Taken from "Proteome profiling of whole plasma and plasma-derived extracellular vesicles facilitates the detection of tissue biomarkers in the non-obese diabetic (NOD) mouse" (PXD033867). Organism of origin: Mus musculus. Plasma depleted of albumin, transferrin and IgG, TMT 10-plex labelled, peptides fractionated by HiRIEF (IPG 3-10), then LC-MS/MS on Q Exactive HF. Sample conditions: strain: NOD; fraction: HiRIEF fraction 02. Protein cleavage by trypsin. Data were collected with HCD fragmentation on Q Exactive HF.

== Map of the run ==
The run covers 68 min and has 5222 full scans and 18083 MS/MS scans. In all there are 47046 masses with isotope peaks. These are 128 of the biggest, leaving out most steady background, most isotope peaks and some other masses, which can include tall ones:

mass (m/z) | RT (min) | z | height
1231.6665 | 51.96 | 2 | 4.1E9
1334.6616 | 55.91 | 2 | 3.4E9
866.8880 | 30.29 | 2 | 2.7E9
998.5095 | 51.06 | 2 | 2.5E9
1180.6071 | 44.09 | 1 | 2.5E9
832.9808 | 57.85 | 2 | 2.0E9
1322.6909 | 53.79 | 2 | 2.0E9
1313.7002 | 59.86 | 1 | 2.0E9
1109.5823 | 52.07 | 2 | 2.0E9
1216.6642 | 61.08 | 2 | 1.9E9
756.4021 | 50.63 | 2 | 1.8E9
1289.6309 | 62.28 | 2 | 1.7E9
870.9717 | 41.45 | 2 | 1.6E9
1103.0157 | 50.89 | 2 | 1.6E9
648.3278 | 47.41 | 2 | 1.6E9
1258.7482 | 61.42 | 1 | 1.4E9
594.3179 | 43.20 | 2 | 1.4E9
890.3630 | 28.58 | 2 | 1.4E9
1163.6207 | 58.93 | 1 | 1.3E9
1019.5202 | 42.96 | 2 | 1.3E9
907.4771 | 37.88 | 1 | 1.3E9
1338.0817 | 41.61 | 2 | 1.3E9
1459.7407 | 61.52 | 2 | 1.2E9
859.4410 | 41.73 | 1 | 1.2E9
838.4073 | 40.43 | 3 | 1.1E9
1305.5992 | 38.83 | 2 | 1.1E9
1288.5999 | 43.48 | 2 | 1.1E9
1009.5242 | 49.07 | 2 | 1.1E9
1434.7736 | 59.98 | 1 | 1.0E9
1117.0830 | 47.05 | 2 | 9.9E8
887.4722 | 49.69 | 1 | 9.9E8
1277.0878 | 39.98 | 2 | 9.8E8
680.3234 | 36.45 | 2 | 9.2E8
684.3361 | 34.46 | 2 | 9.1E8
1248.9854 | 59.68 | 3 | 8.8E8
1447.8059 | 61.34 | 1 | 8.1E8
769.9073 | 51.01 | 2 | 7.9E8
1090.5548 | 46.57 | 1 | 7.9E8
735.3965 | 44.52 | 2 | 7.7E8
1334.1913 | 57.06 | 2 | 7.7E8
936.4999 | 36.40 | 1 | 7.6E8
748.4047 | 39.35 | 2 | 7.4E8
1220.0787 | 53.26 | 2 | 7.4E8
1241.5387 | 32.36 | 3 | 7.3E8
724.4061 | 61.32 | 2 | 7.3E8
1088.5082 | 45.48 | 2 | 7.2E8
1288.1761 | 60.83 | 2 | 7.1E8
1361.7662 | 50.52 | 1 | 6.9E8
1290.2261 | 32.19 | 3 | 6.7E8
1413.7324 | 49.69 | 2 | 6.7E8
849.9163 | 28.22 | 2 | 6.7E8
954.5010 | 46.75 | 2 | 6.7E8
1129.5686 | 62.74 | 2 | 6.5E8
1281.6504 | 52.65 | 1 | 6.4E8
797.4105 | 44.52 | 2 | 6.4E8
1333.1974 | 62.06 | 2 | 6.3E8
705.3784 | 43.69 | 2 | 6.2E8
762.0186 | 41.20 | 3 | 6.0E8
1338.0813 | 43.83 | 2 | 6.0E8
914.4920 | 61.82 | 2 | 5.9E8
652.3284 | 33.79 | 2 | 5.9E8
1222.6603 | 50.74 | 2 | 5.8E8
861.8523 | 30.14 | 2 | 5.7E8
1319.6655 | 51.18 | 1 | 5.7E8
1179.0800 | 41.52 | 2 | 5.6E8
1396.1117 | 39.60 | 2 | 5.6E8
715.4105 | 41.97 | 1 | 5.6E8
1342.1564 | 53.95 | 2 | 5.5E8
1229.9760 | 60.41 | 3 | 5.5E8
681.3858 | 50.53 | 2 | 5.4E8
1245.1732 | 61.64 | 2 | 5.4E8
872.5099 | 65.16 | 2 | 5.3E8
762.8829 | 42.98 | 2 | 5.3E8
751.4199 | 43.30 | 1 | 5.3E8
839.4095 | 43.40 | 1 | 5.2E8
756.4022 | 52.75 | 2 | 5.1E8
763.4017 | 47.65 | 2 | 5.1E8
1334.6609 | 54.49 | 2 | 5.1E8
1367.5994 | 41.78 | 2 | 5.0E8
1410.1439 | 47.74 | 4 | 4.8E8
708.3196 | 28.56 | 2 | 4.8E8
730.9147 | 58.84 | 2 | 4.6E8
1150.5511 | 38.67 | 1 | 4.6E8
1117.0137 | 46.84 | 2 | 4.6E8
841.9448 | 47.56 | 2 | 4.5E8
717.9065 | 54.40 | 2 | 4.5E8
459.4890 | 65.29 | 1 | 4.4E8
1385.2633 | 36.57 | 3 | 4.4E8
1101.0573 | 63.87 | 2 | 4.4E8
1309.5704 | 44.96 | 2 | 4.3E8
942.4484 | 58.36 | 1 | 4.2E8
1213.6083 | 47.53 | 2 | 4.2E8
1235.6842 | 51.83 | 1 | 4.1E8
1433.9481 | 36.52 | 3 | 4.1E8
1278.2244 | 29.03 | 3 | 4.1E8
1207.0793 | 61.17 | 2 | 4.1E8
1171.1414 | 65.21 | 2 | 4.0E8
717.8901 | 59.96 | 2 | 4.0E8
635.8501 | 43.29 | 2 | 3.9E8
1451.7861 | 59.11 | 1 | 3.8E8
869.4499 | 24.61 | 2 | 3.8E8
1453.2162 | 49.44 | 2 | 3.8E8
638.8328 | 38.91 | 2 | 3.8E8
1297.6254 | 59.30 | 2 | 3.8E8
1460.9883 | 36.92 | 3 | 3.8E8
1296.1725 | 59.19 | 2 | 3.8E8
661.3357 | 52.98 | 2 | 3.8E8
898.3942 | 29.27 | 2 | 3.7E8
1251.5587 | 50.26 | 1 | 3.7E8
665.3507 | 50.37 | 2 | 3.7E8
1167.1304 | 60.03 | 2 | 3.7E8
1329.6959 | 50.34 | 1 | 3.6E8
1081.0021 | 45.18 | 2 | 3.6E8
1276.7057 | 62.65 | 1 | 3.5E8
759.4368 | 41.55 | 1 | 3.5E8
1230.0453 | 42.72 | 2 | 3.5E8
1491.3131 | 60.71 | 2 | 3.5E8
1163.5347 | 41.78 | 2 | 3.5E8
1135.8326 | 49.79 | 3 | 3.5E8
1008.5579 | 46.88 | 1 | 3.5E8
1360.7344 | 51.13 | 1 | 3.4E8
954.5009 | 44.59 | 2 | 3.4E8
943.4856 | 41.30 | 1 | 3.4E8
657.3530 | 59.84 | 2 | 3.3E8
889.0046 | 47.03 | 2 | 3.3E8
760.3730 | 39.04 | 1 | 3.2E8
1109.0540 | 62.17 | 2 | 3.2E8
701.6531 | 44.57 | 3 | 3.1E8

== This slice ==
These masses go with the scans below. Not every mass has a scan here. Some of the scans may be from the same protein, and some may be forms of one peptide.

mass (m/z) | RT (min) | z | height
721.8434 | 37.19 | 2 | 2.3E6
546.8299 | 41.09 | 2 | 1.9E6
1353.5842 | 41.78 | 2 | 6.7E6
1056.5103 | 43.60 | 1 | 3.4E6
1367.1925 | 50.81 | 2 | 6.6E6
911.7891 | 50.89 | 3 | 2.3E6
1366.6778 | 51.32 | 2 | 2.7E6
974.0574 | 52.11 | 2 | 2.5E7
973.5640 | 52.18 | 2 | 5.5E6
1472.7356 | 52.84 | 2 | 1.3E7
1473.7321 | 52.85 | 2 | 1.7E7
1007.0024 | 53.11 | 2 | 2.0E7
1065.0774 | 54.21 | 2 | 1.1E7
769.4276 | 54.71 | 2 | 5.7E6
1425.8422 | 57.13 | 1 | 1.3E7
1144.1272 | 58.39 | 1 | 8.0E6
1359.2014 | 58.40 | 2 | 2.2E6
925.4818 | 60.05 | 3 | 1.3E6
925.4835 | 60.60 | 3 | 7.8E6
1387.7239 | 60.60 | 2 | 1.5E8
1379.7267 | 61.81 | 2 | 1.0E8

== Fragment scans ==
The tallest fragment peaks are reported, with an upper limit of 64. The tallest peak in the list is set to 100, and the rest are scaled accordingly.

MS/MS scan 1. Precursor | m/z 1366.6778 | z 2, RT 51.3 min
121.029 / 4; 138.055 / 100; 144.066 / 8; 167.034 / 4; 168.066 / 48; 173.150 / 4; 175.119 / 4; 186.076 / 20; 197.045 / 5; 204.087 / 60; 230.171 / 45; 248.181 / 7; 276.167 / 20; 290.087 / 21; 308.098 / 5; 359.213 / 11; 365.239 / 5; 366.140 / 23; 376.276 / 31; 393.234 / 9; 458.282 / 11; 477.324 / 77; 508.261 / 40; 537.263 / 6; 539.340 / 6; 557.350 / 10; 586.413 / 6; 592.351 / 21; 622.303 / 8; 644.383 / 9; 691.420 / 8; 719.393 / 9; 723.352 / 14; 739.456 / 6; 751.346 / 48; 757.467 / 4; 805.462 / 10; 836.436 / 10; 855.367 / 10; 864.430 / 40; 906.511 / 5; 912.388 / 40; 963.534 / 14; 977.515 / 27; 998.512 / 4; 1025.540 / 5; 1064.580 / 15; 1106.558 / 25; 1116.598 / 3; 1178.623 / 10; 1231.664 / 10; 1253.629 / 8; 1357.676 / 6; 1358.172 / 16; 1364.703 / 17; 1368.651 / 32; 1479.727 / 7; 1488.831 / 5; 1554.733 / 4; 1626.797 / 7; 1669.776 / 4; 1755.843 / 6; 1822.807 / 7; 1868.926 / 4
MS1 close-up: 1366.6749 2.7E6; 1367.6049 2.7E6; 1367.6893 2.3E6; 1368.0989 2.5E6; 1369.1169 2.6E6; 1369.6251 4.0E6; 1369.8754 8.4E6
Peptide: (tmt)-YDNEIIEFDWNTGTNVDTK(tmt) (confidence 0.99)
Source protein: Apolipoprotein B-100 (Apob, E9Q414)
What each peak is: tag ion (230.171) | a1 (365.239) | y1 (376.276) | b1 (393.234) | y2 (477.324) | b2 (508.261) | y3 (592.351) | b3 (622.303) | y4 (691.420) | a4 (723.352) | b4 (751.346) | y5 (805.462) | a5 (836.436) | b5 (864.430) | y6 (906.511) | y7 (963.534) | b6 (977.515) | y8 (1064.580) | b7 (1106.558) | y9 (1178.623) | b8 (1253.629) | parent-H2O++ (1357.676) | parent-NH3++ (1358.172) | y10 (1364.703) | b9 (1368.651) | y11 (1479.727) | b10 (1554.733) | y12 (1626.797) | y13 (1755.843) | y14 (1868.926)

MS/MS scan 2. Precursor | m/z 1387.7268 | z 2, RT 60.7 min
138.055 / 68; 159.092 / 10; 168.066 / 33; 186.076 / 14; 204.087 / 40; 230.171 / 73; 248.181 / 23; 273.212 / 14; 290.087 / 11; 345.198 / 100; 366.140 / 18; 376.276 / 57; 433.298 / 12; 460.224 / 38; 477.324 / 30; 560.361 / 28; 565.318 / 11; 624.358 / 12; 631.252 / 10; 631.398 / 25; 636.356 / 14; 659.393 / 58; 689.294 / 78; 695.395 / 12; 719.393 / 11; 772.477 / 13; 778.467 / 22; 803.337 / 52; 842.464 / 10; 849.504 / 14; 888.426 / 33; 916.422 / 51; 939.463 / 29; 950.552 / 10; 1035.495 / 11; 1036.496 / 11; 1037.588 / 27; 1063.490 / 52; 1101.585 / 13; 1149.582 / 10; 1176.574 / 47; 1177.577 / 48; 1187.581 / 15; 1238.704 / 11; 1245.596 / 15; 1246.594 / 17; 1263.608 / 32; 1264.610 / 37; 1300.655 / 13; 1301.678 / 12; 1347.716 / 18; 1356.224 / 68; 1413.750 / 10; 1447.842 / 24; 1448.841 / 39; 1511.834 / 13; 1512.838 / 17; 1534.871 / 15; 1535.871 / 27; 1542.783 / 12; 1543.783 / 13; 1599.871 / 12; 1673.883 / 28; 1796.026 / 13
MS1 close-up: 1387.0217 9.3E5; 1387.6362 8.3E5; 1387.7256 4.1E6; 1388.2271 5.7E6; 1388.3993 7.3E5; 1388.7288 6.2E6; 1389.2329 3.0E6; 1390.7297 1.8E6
Peptide: (tmt)-N(deam)N(deam)NDNIFLSPLSISTAFAM(ox)TK(tmt) (confidence 0.95)
Source protein: Antithrombin-III (SERPINC1, P41361, Bos taurus), a common contaminant
What each peak is: tag ion (230.171) | b1 (345.198) | y1 (376.276) | b2 (460.224) | y2 (477.324) | y3-CH4SO (560.361) | y3 (624.358) | y4-CH4SO (631.398) | b4 (689.294) | y4 (695.395) | y5-CH4SO (778.467) | b5 (803.337) | y5 (842.464) | y6-CH4SO (849.504) | a6 (888.426) | b6 (916.422) | y7-CH4SO (950.552) | a7 (1035.495) | a7 isotope (1036.496) | y8-CH4SO (1037.588) | b7 (1063.490) | y8 (1101.585) | b8 (1176.574) | b8 isotope (1177.577) | b9-H2O (1245.596) | b9-H2O isotope (1246.594) | b9 (1263.608) | b9 isotope (1264.610) | y12-CH4SO (1447.842) | y12-CH4SO isotope (1448.841) | y12 (1511.834) | y12 isotope (1512.838) | y13-CH4SO (1534.871) | y13-CH4SO isotope (1535.871)

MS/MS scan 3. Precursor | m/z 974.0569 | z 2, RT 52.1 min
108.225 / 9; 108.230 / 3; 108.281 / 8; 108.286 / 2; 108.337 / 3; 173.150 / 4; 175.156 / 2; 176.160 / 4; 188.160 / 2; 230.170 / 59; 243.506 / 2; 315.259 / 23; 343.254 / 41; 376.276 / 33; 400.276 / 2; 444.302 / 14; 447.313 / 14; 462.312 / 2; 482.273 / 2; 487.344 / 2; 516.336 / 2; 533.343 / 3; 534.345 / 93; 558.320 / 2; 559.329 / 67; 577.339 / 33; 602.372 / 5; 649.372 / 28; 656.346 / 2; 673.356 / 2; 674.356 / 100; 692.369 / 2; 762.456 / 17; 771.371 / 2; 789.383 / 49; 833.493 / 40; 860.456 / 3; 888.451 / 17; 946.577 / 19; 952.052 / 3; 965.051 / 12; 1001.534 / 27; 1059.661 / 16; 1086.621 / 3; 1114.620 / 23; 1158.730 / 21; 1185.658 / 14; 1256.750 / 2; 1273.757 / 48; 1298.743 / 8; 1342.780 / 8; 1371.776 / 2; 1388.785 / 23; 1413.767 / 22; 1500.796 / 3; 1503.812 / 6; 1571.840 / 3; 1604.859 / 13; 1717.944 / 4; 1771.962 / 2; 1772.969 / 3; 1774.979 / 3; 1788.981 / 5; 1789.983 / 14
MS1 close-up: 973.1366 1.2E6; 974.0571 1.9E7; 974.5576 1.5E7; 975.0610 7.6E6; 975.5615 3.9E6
Peptide: (tmt)-ITDN(deam)DVLIAIDSAK(tmt) (confidence 0.99)
Source protein: Apolipoprotein B-100 (Apob, E9Q414)
What each peak is: tag ion (230.170) | a1 (315.259) | b1 (343.254) | y1 (376.276) | b2 (444.302) | y2 (447.313) | y3-H2O (516.336) | y3 (534.345) | b3 (559.329) | y4 (649.372) | b4-H2O (656.346) | b4 (674.356) | y5 (762.456) | b5-H2O (771.371) | b5 (789.383) | y6 (833.493) | a6 (860.456) | b6 (888.451) | y7 (946.577) | parent-H2O++ (965.051) | b7 (1001.534) | y8 (1059.661) | a8 (1086.621) | b8 (1114.620) | y9 (1158.730) | b9 (1185.658) | y10 (1273.757) | b10 (1298.743) | y11 (1388.785) | b11 (1413.767) | b12 (1500.796) | y12 (1503.812) | b13 (1571.840) | y13 (1604.859)

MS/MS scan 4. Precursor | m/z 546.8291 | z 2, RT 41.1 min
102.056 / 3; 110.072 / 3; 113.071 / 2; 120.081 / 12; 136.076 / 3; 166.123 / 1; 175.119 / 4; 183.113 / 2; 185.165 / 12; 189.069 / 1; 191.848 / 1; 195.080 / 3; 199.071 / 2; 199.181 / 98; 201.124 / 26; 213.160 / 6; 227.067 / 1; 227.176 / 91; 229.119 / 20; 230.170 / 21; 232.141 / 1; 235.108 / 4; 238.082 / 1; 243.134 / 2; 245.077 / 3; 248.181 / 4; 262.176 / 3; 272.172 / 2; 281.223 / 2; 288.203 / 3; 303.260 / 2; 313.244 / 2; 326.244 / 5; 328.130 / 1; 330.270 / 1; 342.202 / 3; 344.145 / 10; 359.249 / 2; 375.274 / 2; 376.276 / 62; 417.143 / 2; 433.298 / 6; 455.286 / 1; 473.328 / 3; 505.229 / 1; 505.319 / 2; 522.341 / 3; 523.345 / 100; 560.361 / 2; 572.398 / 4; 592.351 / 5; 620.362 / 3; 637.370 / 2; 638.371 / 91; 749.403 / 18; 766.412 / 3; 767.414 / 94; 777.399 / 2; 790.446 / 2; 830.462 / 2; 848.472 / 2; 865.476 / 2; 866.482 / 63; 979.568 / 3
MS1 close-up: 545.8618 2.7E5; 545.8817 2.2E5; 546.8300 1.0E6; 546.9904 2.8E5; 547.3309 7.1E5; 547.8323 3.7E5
Peptide: LLVEDFK(tmt) (confidence 0.99)
Source protein: Apolipoprotein B-100 (Apob, E9Q414)
What each peak is: immonium E (102.056) | immonium F (120.081) | int. LV-CO (185.165) | a2 (199.181) | int. VE-CO (201.124) | int. LV (213.160) | int. ED-H2O (227.067) | b2 (227.176) | int. VE (229.119) | tag ion (230.170) | int. ED (245.077) | b3 (326.244) | int. LVE (342.202) | int. VED (344.145) | y1-NH3 (359.249) | y1 (376.276) | b4 (455.286) | y2 (523.345) | y3-H2O (620.362) | y3 (638.371) | y4-H2O (749.403) | y4 (767.414) | y5-H2O (848.472) | y5 (866.482) | y6 (979.568)

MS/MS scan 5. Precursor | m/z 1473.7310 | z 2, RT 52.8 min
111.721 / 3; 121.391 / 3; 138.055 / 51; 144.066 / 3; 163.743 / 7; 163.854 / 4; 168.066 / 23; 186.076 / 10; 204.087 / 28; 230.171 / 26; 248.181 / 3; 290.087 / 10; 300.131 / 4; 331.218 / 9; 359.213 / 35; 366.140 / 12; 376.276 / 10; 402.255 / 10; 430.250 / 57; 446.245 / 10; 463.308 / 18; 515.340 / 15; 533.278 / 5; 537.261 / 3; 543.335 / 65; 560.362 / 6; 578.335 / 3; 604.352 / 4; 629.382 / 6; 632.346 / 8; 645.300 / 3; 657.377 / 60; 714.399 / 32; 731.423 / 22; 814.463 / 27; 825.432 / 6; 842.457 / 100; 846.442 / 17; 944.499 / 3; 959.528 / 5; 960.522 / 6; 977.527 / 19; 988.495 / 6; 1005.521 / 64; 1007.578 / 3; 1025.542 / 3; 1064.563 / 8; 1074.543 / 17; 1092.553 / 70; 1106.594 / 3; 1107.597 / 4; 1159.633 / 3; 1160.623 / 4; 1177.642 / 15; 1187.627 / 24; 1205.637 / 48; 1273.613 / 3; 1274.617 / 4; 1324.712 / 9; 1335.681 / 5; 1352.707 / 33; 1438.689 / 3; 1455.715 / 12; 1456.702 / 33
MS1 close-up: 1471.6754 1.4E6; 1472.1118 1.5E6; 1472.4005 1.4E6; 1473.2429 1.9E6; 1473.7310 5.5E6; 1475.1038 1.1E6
Peptide: (tmt)-TDSVVDLFSYSVQGSGETTYDSK(tmt) picked at isotope +3 (confidence 0.65) / (tmt)-TDSVVDLFSYSVQ(deam)GSGETTYDSK(tmt) picked at isotope +2 (confidence 0.30)
Deamidation and a 13C precursor both add about 1 Da.
Source protein: Apolipoprotein B-100 (Apob, E9Q414)
What each peak is, taking the likeliest candidate: tag ion (230.171) | b1 (331.218) | y1 (376.276) | b2 (446.245) | y2 (463.308) | b3 (533.278) | y3 (578.335) | a4 (604.352) | b4 (632.346) | b6 (846.442) | b7 (959.528) | b8 (1106.594) | b8 isotope (1107.597) | y10 (1273.613) | y10 isotope (1274.617)

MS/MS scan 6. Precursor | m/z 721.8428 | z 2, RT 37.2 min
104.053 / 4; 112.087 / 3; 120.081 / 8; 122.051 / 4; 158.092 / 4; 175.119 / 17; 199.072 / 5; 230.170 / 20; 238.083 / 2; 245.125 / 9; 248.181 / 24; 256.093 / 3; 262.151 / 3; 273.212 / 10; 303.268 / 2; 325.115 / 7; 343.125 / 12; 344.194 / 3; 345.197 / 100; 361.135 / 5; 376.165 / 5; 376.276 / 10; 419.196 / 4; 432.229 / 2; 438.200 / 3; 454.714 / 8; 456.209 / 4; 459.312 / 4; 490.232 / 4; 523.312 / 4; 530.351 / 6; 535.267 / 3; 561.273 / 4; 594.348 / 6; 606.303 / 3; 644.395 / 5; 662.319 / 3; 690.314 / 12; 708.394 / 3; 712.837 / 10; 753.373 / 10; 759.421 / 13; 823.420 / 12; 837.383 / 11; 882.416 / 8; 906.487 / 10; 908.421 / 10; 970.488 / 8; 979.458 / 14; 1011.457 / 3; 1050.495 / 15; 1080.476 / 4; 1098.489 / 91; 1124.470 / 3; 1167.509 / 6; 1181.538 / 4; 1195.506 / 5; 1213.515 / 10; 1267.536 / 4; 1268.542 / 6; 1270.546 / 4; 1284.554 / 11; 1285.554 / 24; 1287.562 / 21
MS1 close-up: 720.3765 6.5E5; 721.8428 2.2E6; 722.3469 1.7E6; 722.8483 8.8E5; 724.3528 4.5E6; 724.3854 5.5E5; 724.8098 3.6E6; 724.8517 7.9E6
Peptide: (tmt)-N(deam)SEEFAAAMSR (confidence 0.99)
Source protein: Apolipoprotein B-100 (Apob, E9Q414)
What each peak is: immonium M (104.053) | immonium R-NH3 (112.087) | immonium F (120.081) | y1-NH3 (158.092) | y1 (175.119) | tag ion (230.170) | y2-NH3 (245.125) | y2 (262.151) | b1 (345.197) | y3-NH3 (376.165) | int. EFAA (419.196) | b2 (432.229) | y5 (535.267) | b3 (561.273) | y6 (606.303) | a4 (662.319) | b4 (690.314) | parent-H2O++ (712.837) | y7 (753.373) | b5 (837.383) | y8 (882.416) | b6 (908.421) | b7 (979.458) | y9 (1011.457) | b8 (1050.495) | y10-H2O (1080.476) | y10 (1098.489) | b9 (1181.538)

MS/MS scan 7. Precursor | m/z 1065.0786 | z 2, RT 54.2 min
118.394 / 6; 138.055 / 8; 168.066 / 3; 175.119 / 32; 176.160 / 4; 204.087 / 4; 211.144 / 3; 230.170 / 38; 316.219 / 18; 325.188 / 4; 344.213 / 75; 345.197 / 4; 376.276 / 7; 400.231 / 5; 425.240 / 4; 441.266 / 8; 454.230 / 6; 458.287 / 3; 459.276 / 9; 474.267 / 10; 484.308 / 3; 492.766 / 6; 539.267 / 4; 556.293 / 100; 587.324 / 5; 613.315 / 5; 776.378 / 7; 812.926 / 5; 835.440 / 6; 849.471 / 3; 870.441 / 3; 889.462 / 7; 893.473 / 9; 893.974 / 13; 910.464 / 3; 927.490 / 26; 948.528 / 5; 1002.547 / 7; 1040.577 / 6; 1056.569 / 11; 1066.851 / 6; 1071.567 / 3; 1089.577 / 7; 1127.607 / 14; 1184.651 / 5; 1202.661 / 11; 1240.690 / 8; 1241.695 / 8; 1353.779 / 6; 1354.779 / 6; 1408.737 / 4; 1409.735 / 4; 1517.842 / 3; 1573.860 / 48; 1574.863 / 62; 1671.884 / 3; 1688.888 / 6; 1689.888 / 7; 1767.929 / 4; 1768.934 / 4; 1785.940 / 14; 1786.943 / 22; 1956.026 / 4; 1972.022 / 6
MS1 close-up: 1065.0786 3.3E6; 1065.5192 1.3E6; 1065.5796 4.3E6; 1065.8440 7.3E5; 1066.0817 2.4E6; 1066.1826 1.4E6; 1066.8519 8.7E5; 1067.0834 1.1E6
Peptide: (tmt)-NPN(deam)GYLLSLPVQELADR (confidence 0.99)
Source protein: Apolipoprotein B-100 (Apob, E9Q414)
What each peak is: y1 (175.119) | int. LP (211.144) | tag ion (230.170) | a1 (316.219) | int. PVQ (325.188) | b1 (344.213) | b2 (441.266) | int. PVQE (454.230) | y4 (474.267) | b3-NH3 (539.267) | b3 (556.293) | b4 (613.315) | b5 (776.378) | b6 (889.462) | y16++ (893.473) | y16++ isotope (893.974) | y8-NH3 (910.464) | y8 (927.490) | b7 (1002.547) | y9 (1040.577) | parent-NH3++ (1056.569) | b8-H2O (1071.567) | b8 (1089.577) | y10 (1127.607) | b9-H2O (1184.651) | b9 (1202.661) | y11 (1240.690) | y11 isotope (1241.695) | y12 (1353.779) | y12 isotope (1354.779) | y14 (1573.860) | y14 isotope (1574.863) | y15 (1688.888) | y15 isotope (1689.888) | y16-H2O (1767.929) | y16-H2O isotope (1768.934) | y16 (1785.940) | y16 isotope (1786.943)

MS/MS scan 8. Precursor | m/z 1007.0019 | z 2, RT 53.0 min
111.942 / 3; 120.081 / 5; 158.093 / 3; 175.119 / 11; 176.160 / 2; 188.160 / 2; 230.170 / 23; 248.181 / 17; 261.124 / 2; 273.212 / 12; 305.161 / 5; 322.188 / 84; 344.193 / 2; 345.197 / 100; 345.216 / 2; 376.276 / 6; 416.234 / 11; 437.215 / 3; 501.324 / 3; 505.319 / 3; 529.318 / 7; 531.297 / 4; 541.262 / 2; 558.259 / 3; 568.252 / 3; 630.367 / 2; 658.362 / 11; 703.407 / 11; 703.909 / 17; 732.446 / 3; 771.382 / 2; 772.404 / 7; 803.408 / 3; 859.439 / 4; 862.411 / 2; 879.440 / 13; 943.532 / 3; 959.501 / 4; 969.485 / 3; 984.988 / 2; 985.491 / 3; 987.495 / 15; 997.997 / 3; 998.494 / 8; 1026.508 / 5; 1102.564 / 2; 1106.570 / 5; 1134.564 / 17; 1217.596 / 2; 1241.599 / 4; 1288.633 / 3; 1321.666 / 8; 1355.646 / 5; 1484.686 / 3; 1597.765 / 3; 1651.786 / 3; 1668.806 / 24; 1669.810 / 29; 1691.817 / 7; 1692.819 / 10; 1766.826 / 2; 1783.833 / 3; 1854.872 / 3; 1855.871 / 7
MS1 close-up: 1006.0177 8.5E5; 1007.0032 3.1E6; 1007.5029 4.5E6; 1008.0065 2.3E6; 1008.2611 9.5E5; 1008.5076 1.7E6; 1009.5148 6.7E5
Peptide: (tmt)-N(deam)ALENSQFPTIMDFR (confidence 0.99)
Source protein: Apolipoprotein B-100 (Apob, E9Q414)
What each peak is: immonium F (120.081) | y1-NH3 (158.093) | y1 (175.119) | tag ion (230.170) | y2-NH3 (305.161) | y2 (322.188) | b1 (345.197) | b2 (416.234) | y3 (437.215) | a3 (501.324) | b3 (529.318) | int. PTIMD (558.259) | y4 (568.252) | a4 (630.367) | b4 (658.362) | b5 (772.404) | b6 (859.439) | y7-NH3 (862.411) | y7 (879.440) | a7 (959.501) | b7-H2O (969.485) | b7 (987.495) | parent-H2O++ (997.997) | parent-NH3++ (998.494) | y8 (1026.508) | a8 (1106.570) | b8 (1134.564) | y10 (1241.599) | y11 (1355.646) | y12 (1484.686) | y13 (1597.765) | y14-NH3 (1651.786) | y14 (1668.806) | y14 isotope (1669.810) | b13 (1691.817) | b13 isotope (1692.819)

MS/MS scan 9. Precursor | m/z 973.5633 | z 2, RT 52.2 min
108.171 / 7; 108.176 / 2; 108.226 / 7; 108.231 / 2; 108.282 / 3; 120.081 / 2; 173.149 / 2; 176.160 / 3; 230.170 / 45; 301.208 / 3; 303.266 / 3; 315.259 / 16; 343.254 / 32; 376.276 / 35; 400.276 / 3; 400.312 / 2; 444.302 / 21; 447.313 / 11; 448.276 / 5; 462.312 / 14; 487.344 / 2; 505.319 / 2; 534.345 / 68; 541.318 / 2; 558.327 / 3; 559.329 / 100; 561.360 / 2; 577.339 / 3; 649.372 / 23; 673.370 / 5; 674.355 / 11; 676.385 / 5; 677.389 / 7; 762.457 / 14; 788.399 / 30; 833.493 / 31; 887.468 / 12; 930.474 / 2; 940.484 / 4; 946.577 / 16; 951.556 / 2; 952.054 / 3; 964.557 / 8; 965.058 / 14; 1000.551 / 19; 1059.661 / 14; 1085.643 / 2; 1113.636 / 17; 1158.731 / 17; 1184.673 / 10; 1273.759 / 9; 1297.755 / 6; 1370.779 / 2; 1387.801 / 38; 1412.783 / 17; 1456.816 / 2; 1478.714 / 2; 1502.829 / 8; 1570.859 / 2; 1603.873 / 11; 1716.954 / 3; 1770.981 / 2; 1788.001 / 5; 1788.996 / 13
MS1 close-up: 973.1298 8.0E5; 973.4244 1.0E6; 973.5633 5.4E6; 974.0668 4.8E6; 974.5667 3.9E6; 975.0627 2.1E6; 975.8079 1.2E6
Compared with scan 3, the neutral mass is about 0.99 Da lighter. Recurring here: that scan's y3, y4, y5, y6, y7, y8, y9 and y10. Moved by the same mass: scan 3's b4 to 673.370, b5 to 788.399, b6 to 887.468, b7 to 1000.551, b8 to 1113.636.
Peptide: (tmt)-ITDNDVLIAIDSAK(tmt) (confidence 0.99)
Source protein: Apolipoprotein B-100 (Apob, E9Q414)
What each peak is: tag ion (230.170) | a1 (315.259) | b1 (343.254) | y1 (376.276) | b2 (444.302) | y2 (447.313) | y3 (534.345) | b3-H2O (541.318) | b3 (559.329) | y4 (649.372) | b4 (673.370) | y5 (762.457) | b5 (788.399) | y6 (833.493) | b6 (887.468) | y7 (946.577) | parent-H2O++ (964.557) | parent-NH3++ (965.058) | b7 (1000.551) | y8 (1059.661) | a8 (1085.643) | b8 (1113.636) | y9 (1158.731) | b9 (1184.673) | y10 (1273.759) | b10 (1297.755) | y11-NH3 (1370.779) | y11 (1387.801) | b11 (1412.783) | y12 (1502.829) | b13 (1570.859) | y13 (1603.873)

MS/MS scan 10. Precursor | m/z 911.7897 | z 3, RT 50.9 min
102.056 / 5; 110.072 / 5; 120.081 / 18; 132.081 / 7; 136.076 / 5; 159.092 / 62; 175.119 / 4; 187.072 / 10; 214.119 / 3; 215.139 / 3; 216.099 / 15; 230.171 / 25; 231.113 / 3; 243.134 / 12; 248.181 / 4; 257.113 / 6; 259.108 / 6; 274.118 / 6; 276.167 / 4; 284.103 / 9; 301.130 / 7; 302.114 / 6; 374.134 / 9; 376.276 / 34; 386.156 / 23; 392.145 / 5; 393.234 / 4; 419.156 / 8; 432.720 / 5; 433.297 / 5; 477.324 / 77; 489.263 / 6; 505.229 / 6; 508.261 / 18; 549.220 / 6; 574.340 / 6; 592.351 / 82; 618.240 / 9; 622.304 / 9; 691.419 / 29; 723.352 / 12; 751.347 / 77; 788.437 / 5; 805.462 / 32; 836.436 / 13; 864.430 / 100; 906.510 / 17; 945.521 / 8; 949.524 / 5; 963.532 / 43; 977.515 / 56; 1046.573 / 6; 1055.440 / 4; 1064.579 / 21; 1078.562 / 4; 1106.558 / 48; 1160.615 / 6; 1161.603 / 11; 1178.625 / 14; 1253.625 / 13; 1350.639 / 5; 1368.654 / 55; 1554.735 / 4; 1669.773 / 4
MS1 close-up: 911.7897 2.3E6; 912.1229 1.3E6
Peptide: (tmt)-YDNEIIEFDWNTGTNVDTK(tmt) picked at isotope +1 (confidence 0.99)
Source protein: Apolipoprotein B-100 (Apob, E9Q414)
What each peak is: immonium E (102.056) | immonium F (120.081) | immonium Y (136.076) | immonium W (159.092) | int. NV (214.119) | int. EI-CO (215.139) | int. NT (216.099) | tag ion (230.171) | int. EI (243.134) | int. DW-CO (274.118) | int. WN (301.130) | int. DW (302.114) | int. EFD-H2O (374.134) | y1 (376.276) | int. EFD (392.145) | b1 (393.234) | y2 (477.324) | int. IEFD (505.229) | b2 (508.261) | y3-H2O (574.340) | y3 (592.351) | b3 (622.304) | y4 (691.419) | a4 (723.352) | b4 (751.347) | y5-NH3 (788.437) | y5 (805.462) | a5 (836.436) | b5 (864.430) | y6 (906.510) | y7-H2O (945.521) | a6 (949.524) | y7 (963.532) | b6 (977.515) | y8-H2O (1046.573) | y8 (1064.579) | a7 (1078.562) | b7 (1106.558) | y9-H2O (1160.615) | y9-NH3 (1161.603) | y9 (1178.625) | b8 (1253.625) | b9-H2O (1350.639) | b9 (1368.654) | b10 (1554.735)

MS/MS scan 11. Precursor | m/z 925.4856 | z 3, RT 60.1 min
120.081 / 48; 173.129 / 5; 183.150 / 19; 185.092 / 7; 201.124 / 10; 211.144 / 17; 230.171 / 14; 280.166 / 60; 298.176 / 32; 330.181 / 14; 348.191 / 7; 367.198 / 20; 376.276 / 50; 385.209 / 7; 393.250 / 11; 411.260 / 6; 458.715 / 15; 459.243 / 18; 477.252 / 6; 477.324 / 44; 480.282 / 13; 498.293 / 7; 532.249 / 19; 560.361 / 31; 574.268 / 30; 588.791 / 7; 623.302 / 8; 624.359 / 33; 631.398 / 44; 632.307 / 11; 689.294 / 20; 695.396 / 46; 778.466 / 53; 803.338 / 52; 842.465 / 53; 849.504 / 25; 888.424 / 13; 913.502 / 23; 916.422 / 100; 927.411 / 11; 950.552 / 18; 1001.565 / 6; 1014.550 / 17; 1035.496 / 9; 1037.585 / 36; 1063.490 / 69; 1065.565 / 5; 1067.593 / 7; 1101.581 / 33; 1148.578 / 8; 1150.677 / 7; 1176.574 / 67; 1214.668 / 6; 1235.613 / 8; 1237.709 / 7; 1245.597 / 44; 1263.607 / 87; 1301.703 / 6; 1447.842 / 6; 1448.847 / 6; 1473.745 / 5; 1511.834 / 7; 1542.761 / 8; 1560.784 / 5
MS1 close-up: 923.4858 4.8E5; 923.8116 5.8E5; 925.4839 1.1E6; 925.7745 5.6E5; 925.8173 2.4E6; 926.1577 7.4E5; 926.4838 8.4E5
Peptide: (tmt)-NN(deam)N(deam)DNIFLSPLSISTAFAM(ox)TK(tmt) (confidence 0.50) / (tmt)-N(deam)NN(deam)DNIFLSPLSISTAFAM(ox)TK(tmt) (confidence 0.45)
Same sequence; the site is what is uncertain.
Source protein: Antithrombin-III (SERPINC1, P41361, Bos taurus), a common contaminant
What each peak is, taking the likeliest candidate: immonium F (120.081) | int. LS-CO (173.129) | int. PL-CO (183.150) | int. SP (185.092) | int. LS (201.124) | int. PL (211.144) | tag ion (230.171) | int. LSP-H2O (280.166) | int. LSP (298.176) | int. FLS-H2O (330.181) | int. FLS (348.191) | y1 (376.276) | int. SPLS (385.209) | int. LSPL (411.260) | b2 (459.243) | y2 (477.324) | int. PLSIS (498.293) | y3-CH4SO (560.361) | b3 (574.268) | y3 (624.359) | y4-CH4SO (631.398) | b4 (689.294) | y4 (695.396) | y5-CH4SO (778.466) | b5 (803.338) | y5 (842.465) | y6-CH4SO (849.504) | a6 (888.424) | y6 (913.502) | b6 (916.422) | y7-CH4SO (950.552) | y7 (1014.550) | a7 (1035.496) | y8-CH4SO (1037.585) | b7 (1063.490) | y8 (1101.581) | a8 (1148.578) | b8 (1176.574) | y9 (1214.668) | a9 (1235.613) | b9-H2O (1245.597) | b9 (1263.607) | y10 (1301.703) | y12-CH4SO (1447.842) | y12-CH4SO isotope (1448.847) | b11 (1473.745) | y12 (1511.834) | b12-H2O (1542.761) | b12 (1560.784)

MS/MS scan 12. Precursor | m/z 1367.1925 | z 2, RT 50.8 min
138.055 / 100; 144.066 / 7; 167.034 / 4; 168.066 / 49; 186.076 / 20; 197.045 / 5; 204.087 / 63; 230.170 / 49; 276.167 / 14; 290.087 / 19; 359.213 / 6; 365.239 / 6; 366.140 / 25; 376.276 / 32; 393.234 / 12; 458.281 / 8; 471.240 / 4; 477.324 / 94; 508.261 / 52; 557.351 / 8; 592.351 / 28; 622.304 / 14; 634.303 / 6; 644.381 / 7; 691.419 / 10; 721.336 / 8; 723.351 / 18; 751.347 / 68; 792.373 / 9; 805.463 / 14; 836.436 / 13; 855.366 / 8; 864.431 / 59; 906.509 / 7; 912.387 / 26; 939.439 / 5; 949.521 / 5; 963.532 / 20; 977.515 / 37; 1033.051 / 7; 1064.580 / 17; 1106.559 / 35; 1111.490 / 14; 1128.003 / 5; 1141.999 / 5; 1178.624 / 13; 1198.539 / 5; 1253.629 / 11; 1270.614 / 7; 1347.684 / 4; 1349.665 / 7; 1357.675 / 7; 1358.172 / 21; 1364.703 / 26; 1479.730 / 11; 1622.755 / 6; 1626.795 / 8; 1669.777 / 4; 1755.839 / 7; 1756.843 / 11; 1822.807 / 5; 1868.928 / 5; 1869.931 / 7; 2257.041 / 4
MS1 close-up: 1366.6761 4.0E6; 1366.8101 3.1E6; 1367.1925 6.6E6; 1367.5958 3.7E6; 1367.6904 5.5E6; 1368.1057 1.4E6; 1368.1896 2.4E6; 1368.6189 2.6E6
Peptide: (tmt)-YDNEIIEFDWNTGTNVDTK(tmt) picked at isotope +1 (confidence 0.90)
Source protein: Apolipoprotein B-100 (Apob, E9Q414)
What each peak is: tag ion (230.170) | a1 (365.239) | y1 (376.276) | b1 (393.234) | y2 (477.324) | b2 (508.261) | y3 (592.351) | b3 (622.304) | y4 (691.419) | a4 (723.351) | b4 (751.347) | y5 (805.463) | a5 (836.436) | b5 (864.431) | y6 (906.509) | a6 (949.521) | y7 (963.532) | b6 (977.515) | y8 (1064.580) | b7 (1106.559) | y9 (1178.624) | b8 (1253.629) | y10-NH3 (1347.684) | parent-H2O++ (1357.675) | parent-NH3++ (1358.172) | y10 (1364.703) | y11 (1479.730) | y12 (1626.795) | y13 (1755.839) | y13 isotope (1756.843) | y14 (1868.928) | y14 isotope (1869.931)

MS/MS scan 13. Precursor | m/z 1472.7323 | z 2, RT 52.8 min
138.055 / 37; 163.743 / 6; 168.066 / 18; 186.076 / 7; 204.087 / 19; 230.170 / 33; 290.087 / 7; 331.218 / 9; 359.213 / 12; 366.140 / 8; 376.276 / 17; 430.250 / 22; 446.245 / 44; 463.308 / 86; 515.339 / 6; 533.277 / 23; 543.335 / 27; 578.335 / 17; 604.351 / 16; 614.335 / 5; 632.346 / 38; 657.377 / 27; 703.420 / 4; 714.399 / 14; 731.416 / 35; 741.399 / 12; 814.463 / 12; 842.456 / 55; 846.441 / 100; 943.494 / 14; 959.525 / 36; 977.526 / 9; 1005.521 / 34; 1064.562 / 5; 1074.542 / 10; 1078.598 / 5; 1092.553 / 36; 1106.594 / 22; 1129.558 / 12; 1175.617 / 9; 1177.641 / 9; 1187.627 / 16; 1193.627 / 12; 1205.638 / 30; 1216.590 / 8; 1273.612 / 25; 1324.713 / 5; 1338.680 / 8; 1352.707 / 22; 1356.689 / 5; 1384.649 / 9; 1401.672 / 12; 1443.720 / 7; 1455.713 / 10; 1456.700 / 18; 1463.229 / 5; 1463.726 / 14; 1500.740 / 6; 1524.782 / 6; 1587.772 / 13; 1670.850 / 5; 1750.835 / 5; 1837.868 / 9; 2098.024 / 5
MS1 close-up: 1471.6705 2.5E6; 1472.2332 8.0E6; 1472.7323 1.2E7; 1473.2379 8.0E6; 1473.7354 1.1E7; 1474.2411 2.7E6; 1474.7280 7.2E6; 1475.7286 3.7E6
Peptide: (tmt)-TDSVVDLFSYSVQGSGETTYDSK(tmt) picked at isotope +1 (confidence 0.99)
Source protein: Apolipoprotein B-100 (Apob, E9Q414)
What each peak is: tag ion (230.170) | b1 (331.218) | y1 (376.276) | b2 (446.245) | y2 (463.308) | b3 (533.277) | y3 (578.335) | a4 (604.351) | b4-H2O (614.335) | b4 (632.346) | a5 (703.420) | b5 (731.416) | y4 (741.399) | b6 (846.441) | y6 (943.494) | b7 (959.525) | a8 (1078.598) | b8 (1106.594) | y8 (1129.558) | b9-H2O (1175.617) | b9 (1193.627) | y9 (1216.590) | y10 (1273.612) | b10-H2O (1338.680) | b10 (1356.689) | y11-NH3 (1384.649) | y11 (1401.672) | b11 (1443.720) | parent-H2O++ (1463.229) | parent-NH3++ (1463.726) | y12 (1500.740) | b12-H2O (1524.782) | y13 (1587.772) | b13 (1670.850) | y14 (1750.835) | y15 (1837.868) | y17 (2098.024)

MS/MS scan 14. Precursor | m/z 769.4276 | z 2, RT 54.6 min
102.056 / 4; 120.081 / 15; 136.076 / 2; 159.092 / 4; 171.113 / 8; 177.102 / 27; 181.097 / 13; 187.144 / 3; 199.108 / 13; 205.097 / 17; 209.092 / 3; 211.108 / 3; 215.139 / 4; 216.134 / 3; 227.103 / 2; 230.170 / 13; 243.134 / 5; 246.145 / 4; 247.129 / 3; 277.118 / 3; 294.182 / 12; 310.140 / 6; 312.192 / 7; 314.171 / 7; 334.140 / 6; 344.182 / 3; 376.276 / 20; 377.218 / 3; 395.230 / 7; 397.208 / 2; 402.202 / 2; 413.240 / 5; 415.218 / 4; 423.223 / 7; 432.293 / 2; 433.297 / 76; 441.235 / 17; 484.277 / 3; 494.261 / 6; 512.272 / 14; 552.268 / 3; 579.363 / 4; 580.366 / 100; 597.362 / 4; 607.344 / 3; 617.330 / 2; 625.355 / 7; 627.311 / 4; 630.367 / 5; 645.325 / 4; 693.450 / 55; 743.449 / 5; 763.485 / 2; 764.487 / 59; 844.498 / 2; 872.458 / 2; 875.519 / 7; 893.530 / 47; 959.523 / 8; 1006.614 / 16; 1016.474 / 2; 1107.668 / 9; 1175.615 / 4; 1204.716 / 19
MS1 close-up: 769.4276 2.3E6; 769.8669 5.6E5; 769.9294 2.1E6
Peptide: GFEPTLEALFGK(tmt) (confidence 0.99)
Source protein: Apolipoprotein B-100 (Apob, E9Q414)
What each peak is: immonium E (102.056) | immonium F (120.081) | int. PT-CO (171.113) | a2 (177.102) | int. PT-H2O (181.097) | int. TL-CO (187.144) | int. PT (199.108) | b2 (205.097) | int. EP-H2O (209.092) | int. TL (215.139) | int. EP (227.103) | tag ion (230.170) | int. LE (243.134) | int. FE (277.118) | int. PTL-H2O (294.182) | int. PTL (312.192) | int. LEA (314.171) | b3 (334.140) | int. TLE (344.182) | y1 (376.276) | int. TLEA (415.218) | y2 (433.297) | int. EPTL (441.235) | int. PTLEA (512.272) | y3 (580.366) | a6 (617.330) | int. PTLEAL (625.355) | b6-H2O (627.311) | b6 (645.325) | y4 (693.450) | y5 (764.487) | y6-H2O (875.519) | y6 (893.530) | y7 (1006.614) | y8 (1107.668) | y9 (1204.716)

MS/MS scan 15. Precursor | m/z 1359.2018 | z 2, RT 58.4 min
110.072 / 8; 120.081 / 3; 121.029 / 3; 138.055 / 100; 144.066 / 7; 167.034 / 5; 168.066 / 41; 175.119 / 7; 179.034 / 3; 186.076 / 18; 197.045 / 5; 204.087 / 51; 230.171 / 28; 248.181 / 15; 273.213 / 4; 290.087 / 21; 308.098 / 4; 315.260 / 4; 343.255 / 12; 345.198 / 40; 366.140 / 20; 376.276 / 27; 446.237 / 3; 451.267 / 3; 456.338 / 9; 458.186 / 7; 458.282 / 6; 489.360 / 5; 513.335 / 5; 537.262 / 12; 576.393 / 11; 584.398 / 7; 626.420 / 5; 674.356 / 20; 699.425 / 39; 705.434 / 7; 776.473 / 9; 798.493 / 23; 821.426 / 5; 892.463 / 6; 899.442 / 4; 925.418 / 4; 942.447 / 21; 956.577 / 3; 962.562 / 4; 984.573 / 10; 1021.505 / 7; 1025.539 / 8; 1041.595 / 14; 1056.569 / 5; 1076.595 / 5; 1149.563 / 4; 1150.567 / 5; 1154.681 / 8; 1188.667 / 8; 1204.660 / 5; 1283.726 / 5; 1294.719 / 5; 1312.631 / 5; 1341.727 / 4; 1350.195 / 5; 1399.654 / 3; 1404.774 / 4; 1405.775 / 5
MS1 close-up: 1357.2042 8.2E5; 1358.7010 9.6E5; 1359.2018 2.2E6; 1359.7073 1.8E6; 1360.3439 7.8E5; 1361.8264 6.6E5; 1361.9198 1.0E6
Peptide: (tmt)-N(deam)ITDFAEQYSIQNWAESIK(tmt) picked at isotope +1 (confidence 0.90)
Source protein: Apolipoprotein B-100 (Apob, E9Q414)
What each peak is: immonium F (120.081) | tag ion (230.171) | b1 (345.198) | y1 (376.276) | b2 (458.282) | y2 (489.360) | y3 (576.393) | b4 (674.356) | y4 (705.434) | y5 (776.473) | b5 (821.426) | b6 (892.463) | b7 (1021.505) | y7 (1076.595) | b8 (1149.563) | b8 isotope (1150.567) | y8 (1204.660) | b9 (1312.631) | parent-NH3++ (1350.195) | b10 (1399.654) | y10 (1404.774) | y10 isotope (1405.775)

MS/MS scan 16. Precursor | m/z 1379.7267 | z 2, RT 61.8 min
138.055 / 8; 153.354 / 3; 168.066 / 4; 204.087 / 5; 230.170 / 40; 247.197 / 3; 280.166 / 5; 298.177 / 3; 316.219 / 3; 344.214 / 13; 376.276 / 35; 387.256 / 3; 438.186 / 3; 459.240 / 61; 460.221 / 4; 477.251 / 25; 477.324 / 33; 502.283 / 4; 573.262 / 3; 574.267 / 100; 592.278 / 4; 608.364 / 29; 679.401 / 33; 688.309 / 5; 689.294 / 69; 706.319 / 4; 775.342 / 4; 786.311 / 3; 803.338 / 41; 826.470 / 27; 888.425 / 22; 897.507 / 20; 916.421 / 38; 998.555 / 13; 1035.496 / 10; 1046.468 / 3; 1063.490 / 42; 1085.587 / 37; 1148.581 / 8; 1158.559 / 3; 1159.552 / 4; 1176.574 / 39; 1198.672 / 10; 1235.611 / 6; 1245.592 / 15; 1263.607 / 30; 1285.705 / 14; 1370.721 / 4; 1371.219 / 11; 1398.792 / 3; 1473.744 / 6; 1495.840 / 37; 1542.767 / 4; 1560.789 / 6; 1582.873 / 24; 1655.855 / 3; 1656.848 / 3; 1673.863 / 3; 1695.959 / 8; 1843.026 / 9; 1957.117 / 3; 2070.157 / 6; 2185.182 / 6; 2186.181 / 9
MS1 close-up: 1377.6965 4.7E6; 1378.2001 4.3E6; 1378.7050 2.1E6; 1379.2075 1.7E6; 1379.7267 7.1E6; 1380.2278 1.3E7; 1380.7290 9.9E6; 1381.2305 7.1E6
Compared with scan 2, the neutral mass is about 16.00 Da lighter. The peaks in common include that scan's b4, b5, b6, b7, b8, b9, y1 and y2. Moved by the same mass: scan 2's y3 to 608.364, y4 to 679.401, y5 to 826.470, y8 to 1085.587, y12 to 1495.840.
Peptide: (tmt)-NN(deam)N(deam)DNIFLSPLSISTAFAMTK(tmt) (confidence 0.99)
Source protein: Antithrombin-III (SERPINC1, P41361, Bos taurus), a common contaminant
What each peak is: tag ion (230.170) | int. LSP-H2O (280.166) | int. LSP (298.177) | a1 (316.219) | b1 (344.214) | y1 (376.276) | b2 (459.240) | y2 (477.324) | b3 (574.267) | y3 (608.364) | y4 (679.401) | b4 (689.294) | a5 (775.342) | b5-NH3 (786.311) | b5 (803.338) | y5 (826.470) | a6 (888.425) | y6 (897.507) | b6 (916.421) | y7 (998.555) | a7 (1035.496) | b7-NH3 (1046.468) | b7 (1063.490) | y8 (1085.587) | a8 (1148.581) | b8-H2O (1158.559) | b8-NH3 (1159.552) | b8 (1176.574) | y9 (1198.672) | a9 (1235.611) | b9-H2O (1245.592) | b9 (1263.607) | y10 (1285.705) | parent-H2O++ (1370.721) | parent-NH3++ (1371.219) | y11 (1398.792) | b11 (1473.744) | y12 (1495.840) | b12-H2O (1542.767) | b12 (1560.789) | y13 (1582.873) | b13-H2O (1655.855) | b13-H2O isotope (1656.848) | b13 (1673.863) | y14 (1695.959) | y15 (1843.026) | y17 (2070.157) | y18 (2185.182) | y18 isotope (2186.181)

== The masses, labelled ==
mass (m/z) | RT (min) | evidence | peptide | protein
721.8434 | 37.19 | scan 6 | (tmt)-N(deam)SEEFAAAMSR | Apob
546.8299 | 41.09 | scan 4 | LLVEDFK(tmt) | Apob
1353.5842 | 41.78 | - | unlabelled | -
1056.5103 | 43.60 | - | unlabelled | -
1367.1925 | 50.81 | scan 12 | (tmt)-YDNEIIEFDWNTGTNVDTK(tmt) picked at isotope +1 | Apob
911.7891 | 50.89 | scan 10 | (tmt)-YDNEIIEFDWNTGTNVDTK(tmt) picked at isotope +1 | Apob
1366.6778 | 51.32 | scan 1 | (tmt)-YDNEIIEFDWNTGTNVDTK(tmt) | Apob
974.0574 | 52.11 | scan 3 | (tmt)-ITDN(deam)DVLIAIDSAK(tmt) | Apob
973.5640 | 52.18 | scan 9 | (tmt)-ITDNDVLIAIDSAK(tmt) | Apob
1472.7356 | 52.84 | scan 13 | (tmt)-TDSVVDLFSYSVQGSGETTYDSK(tmt) picked at isotope +1 | Apob
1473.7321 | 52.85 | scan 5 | (tmt)-TDSVVDLFSYSVQGSGETTYDSK(tmt) picked at isotope +3 (uncertain) | Apob
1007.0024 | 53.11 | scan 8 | (tmt)-N(deam)ALENSQFPTIMDFR | Apob
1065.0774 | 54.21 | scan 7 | (tmt)-NPN(deam)GYLLSLPVQELADR | Apob
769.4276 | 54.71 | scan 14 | GFEPTLEALFGK(tmt) | Apob
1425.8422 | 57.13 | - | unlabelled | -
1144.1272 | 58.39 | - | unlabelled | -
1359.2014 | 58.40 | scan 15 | (tmt)-N(deam)ITDFAEQYSIQNWAESIK(tmt) picked at isotope +1 | Apob
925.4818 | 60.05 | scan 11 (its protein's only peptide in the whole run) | (tmt)-NN(deam)N(deam)DNIFLSPLSISTAFAM(ox)TK(tmt) (site uncertain) | SERPINC1 of Bos taurus, a contaminant (rests on one peptide)
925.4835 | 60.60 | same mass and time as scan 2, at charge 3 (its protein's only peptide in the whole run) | (tmt)-N(deam)N(deam)NDNIFLSPLSISTAFAM(ox)TK(tmt) | SERPINC1 of Bos taurus, a contaminant (rests on one peptide)
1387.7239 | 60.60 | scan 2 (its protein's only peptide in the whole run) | (tmt)-N(deam)N(deam)NDNIFLSPLSISTAFAM(ox)TK(tmt) | SERPINC1 of Bos taurus, a contaminant (rests on one peptide)
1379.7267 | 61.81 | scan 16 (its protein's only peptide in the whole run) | (tmt)-NN(deam)N(deam)DNIFLSPLSISTAFAMTK(tmt) | SERPINC1 of Bos taurus, a contaminant (rests on one peptide)

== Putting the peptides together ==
- Scans 1, 3, 4, 5, 6, 7, 8, 9, 10, 12, 13, 14 and 15: 9 peptides of Apolipoprotein B-100 (Apob, E9Q414). These scans cover residues 118-128, 617-631, 696-707, 1169-1187, 1393-1415, 2150-2163, 2467-2473, 2554-2572 and 3703-3719 of its 4505 residues.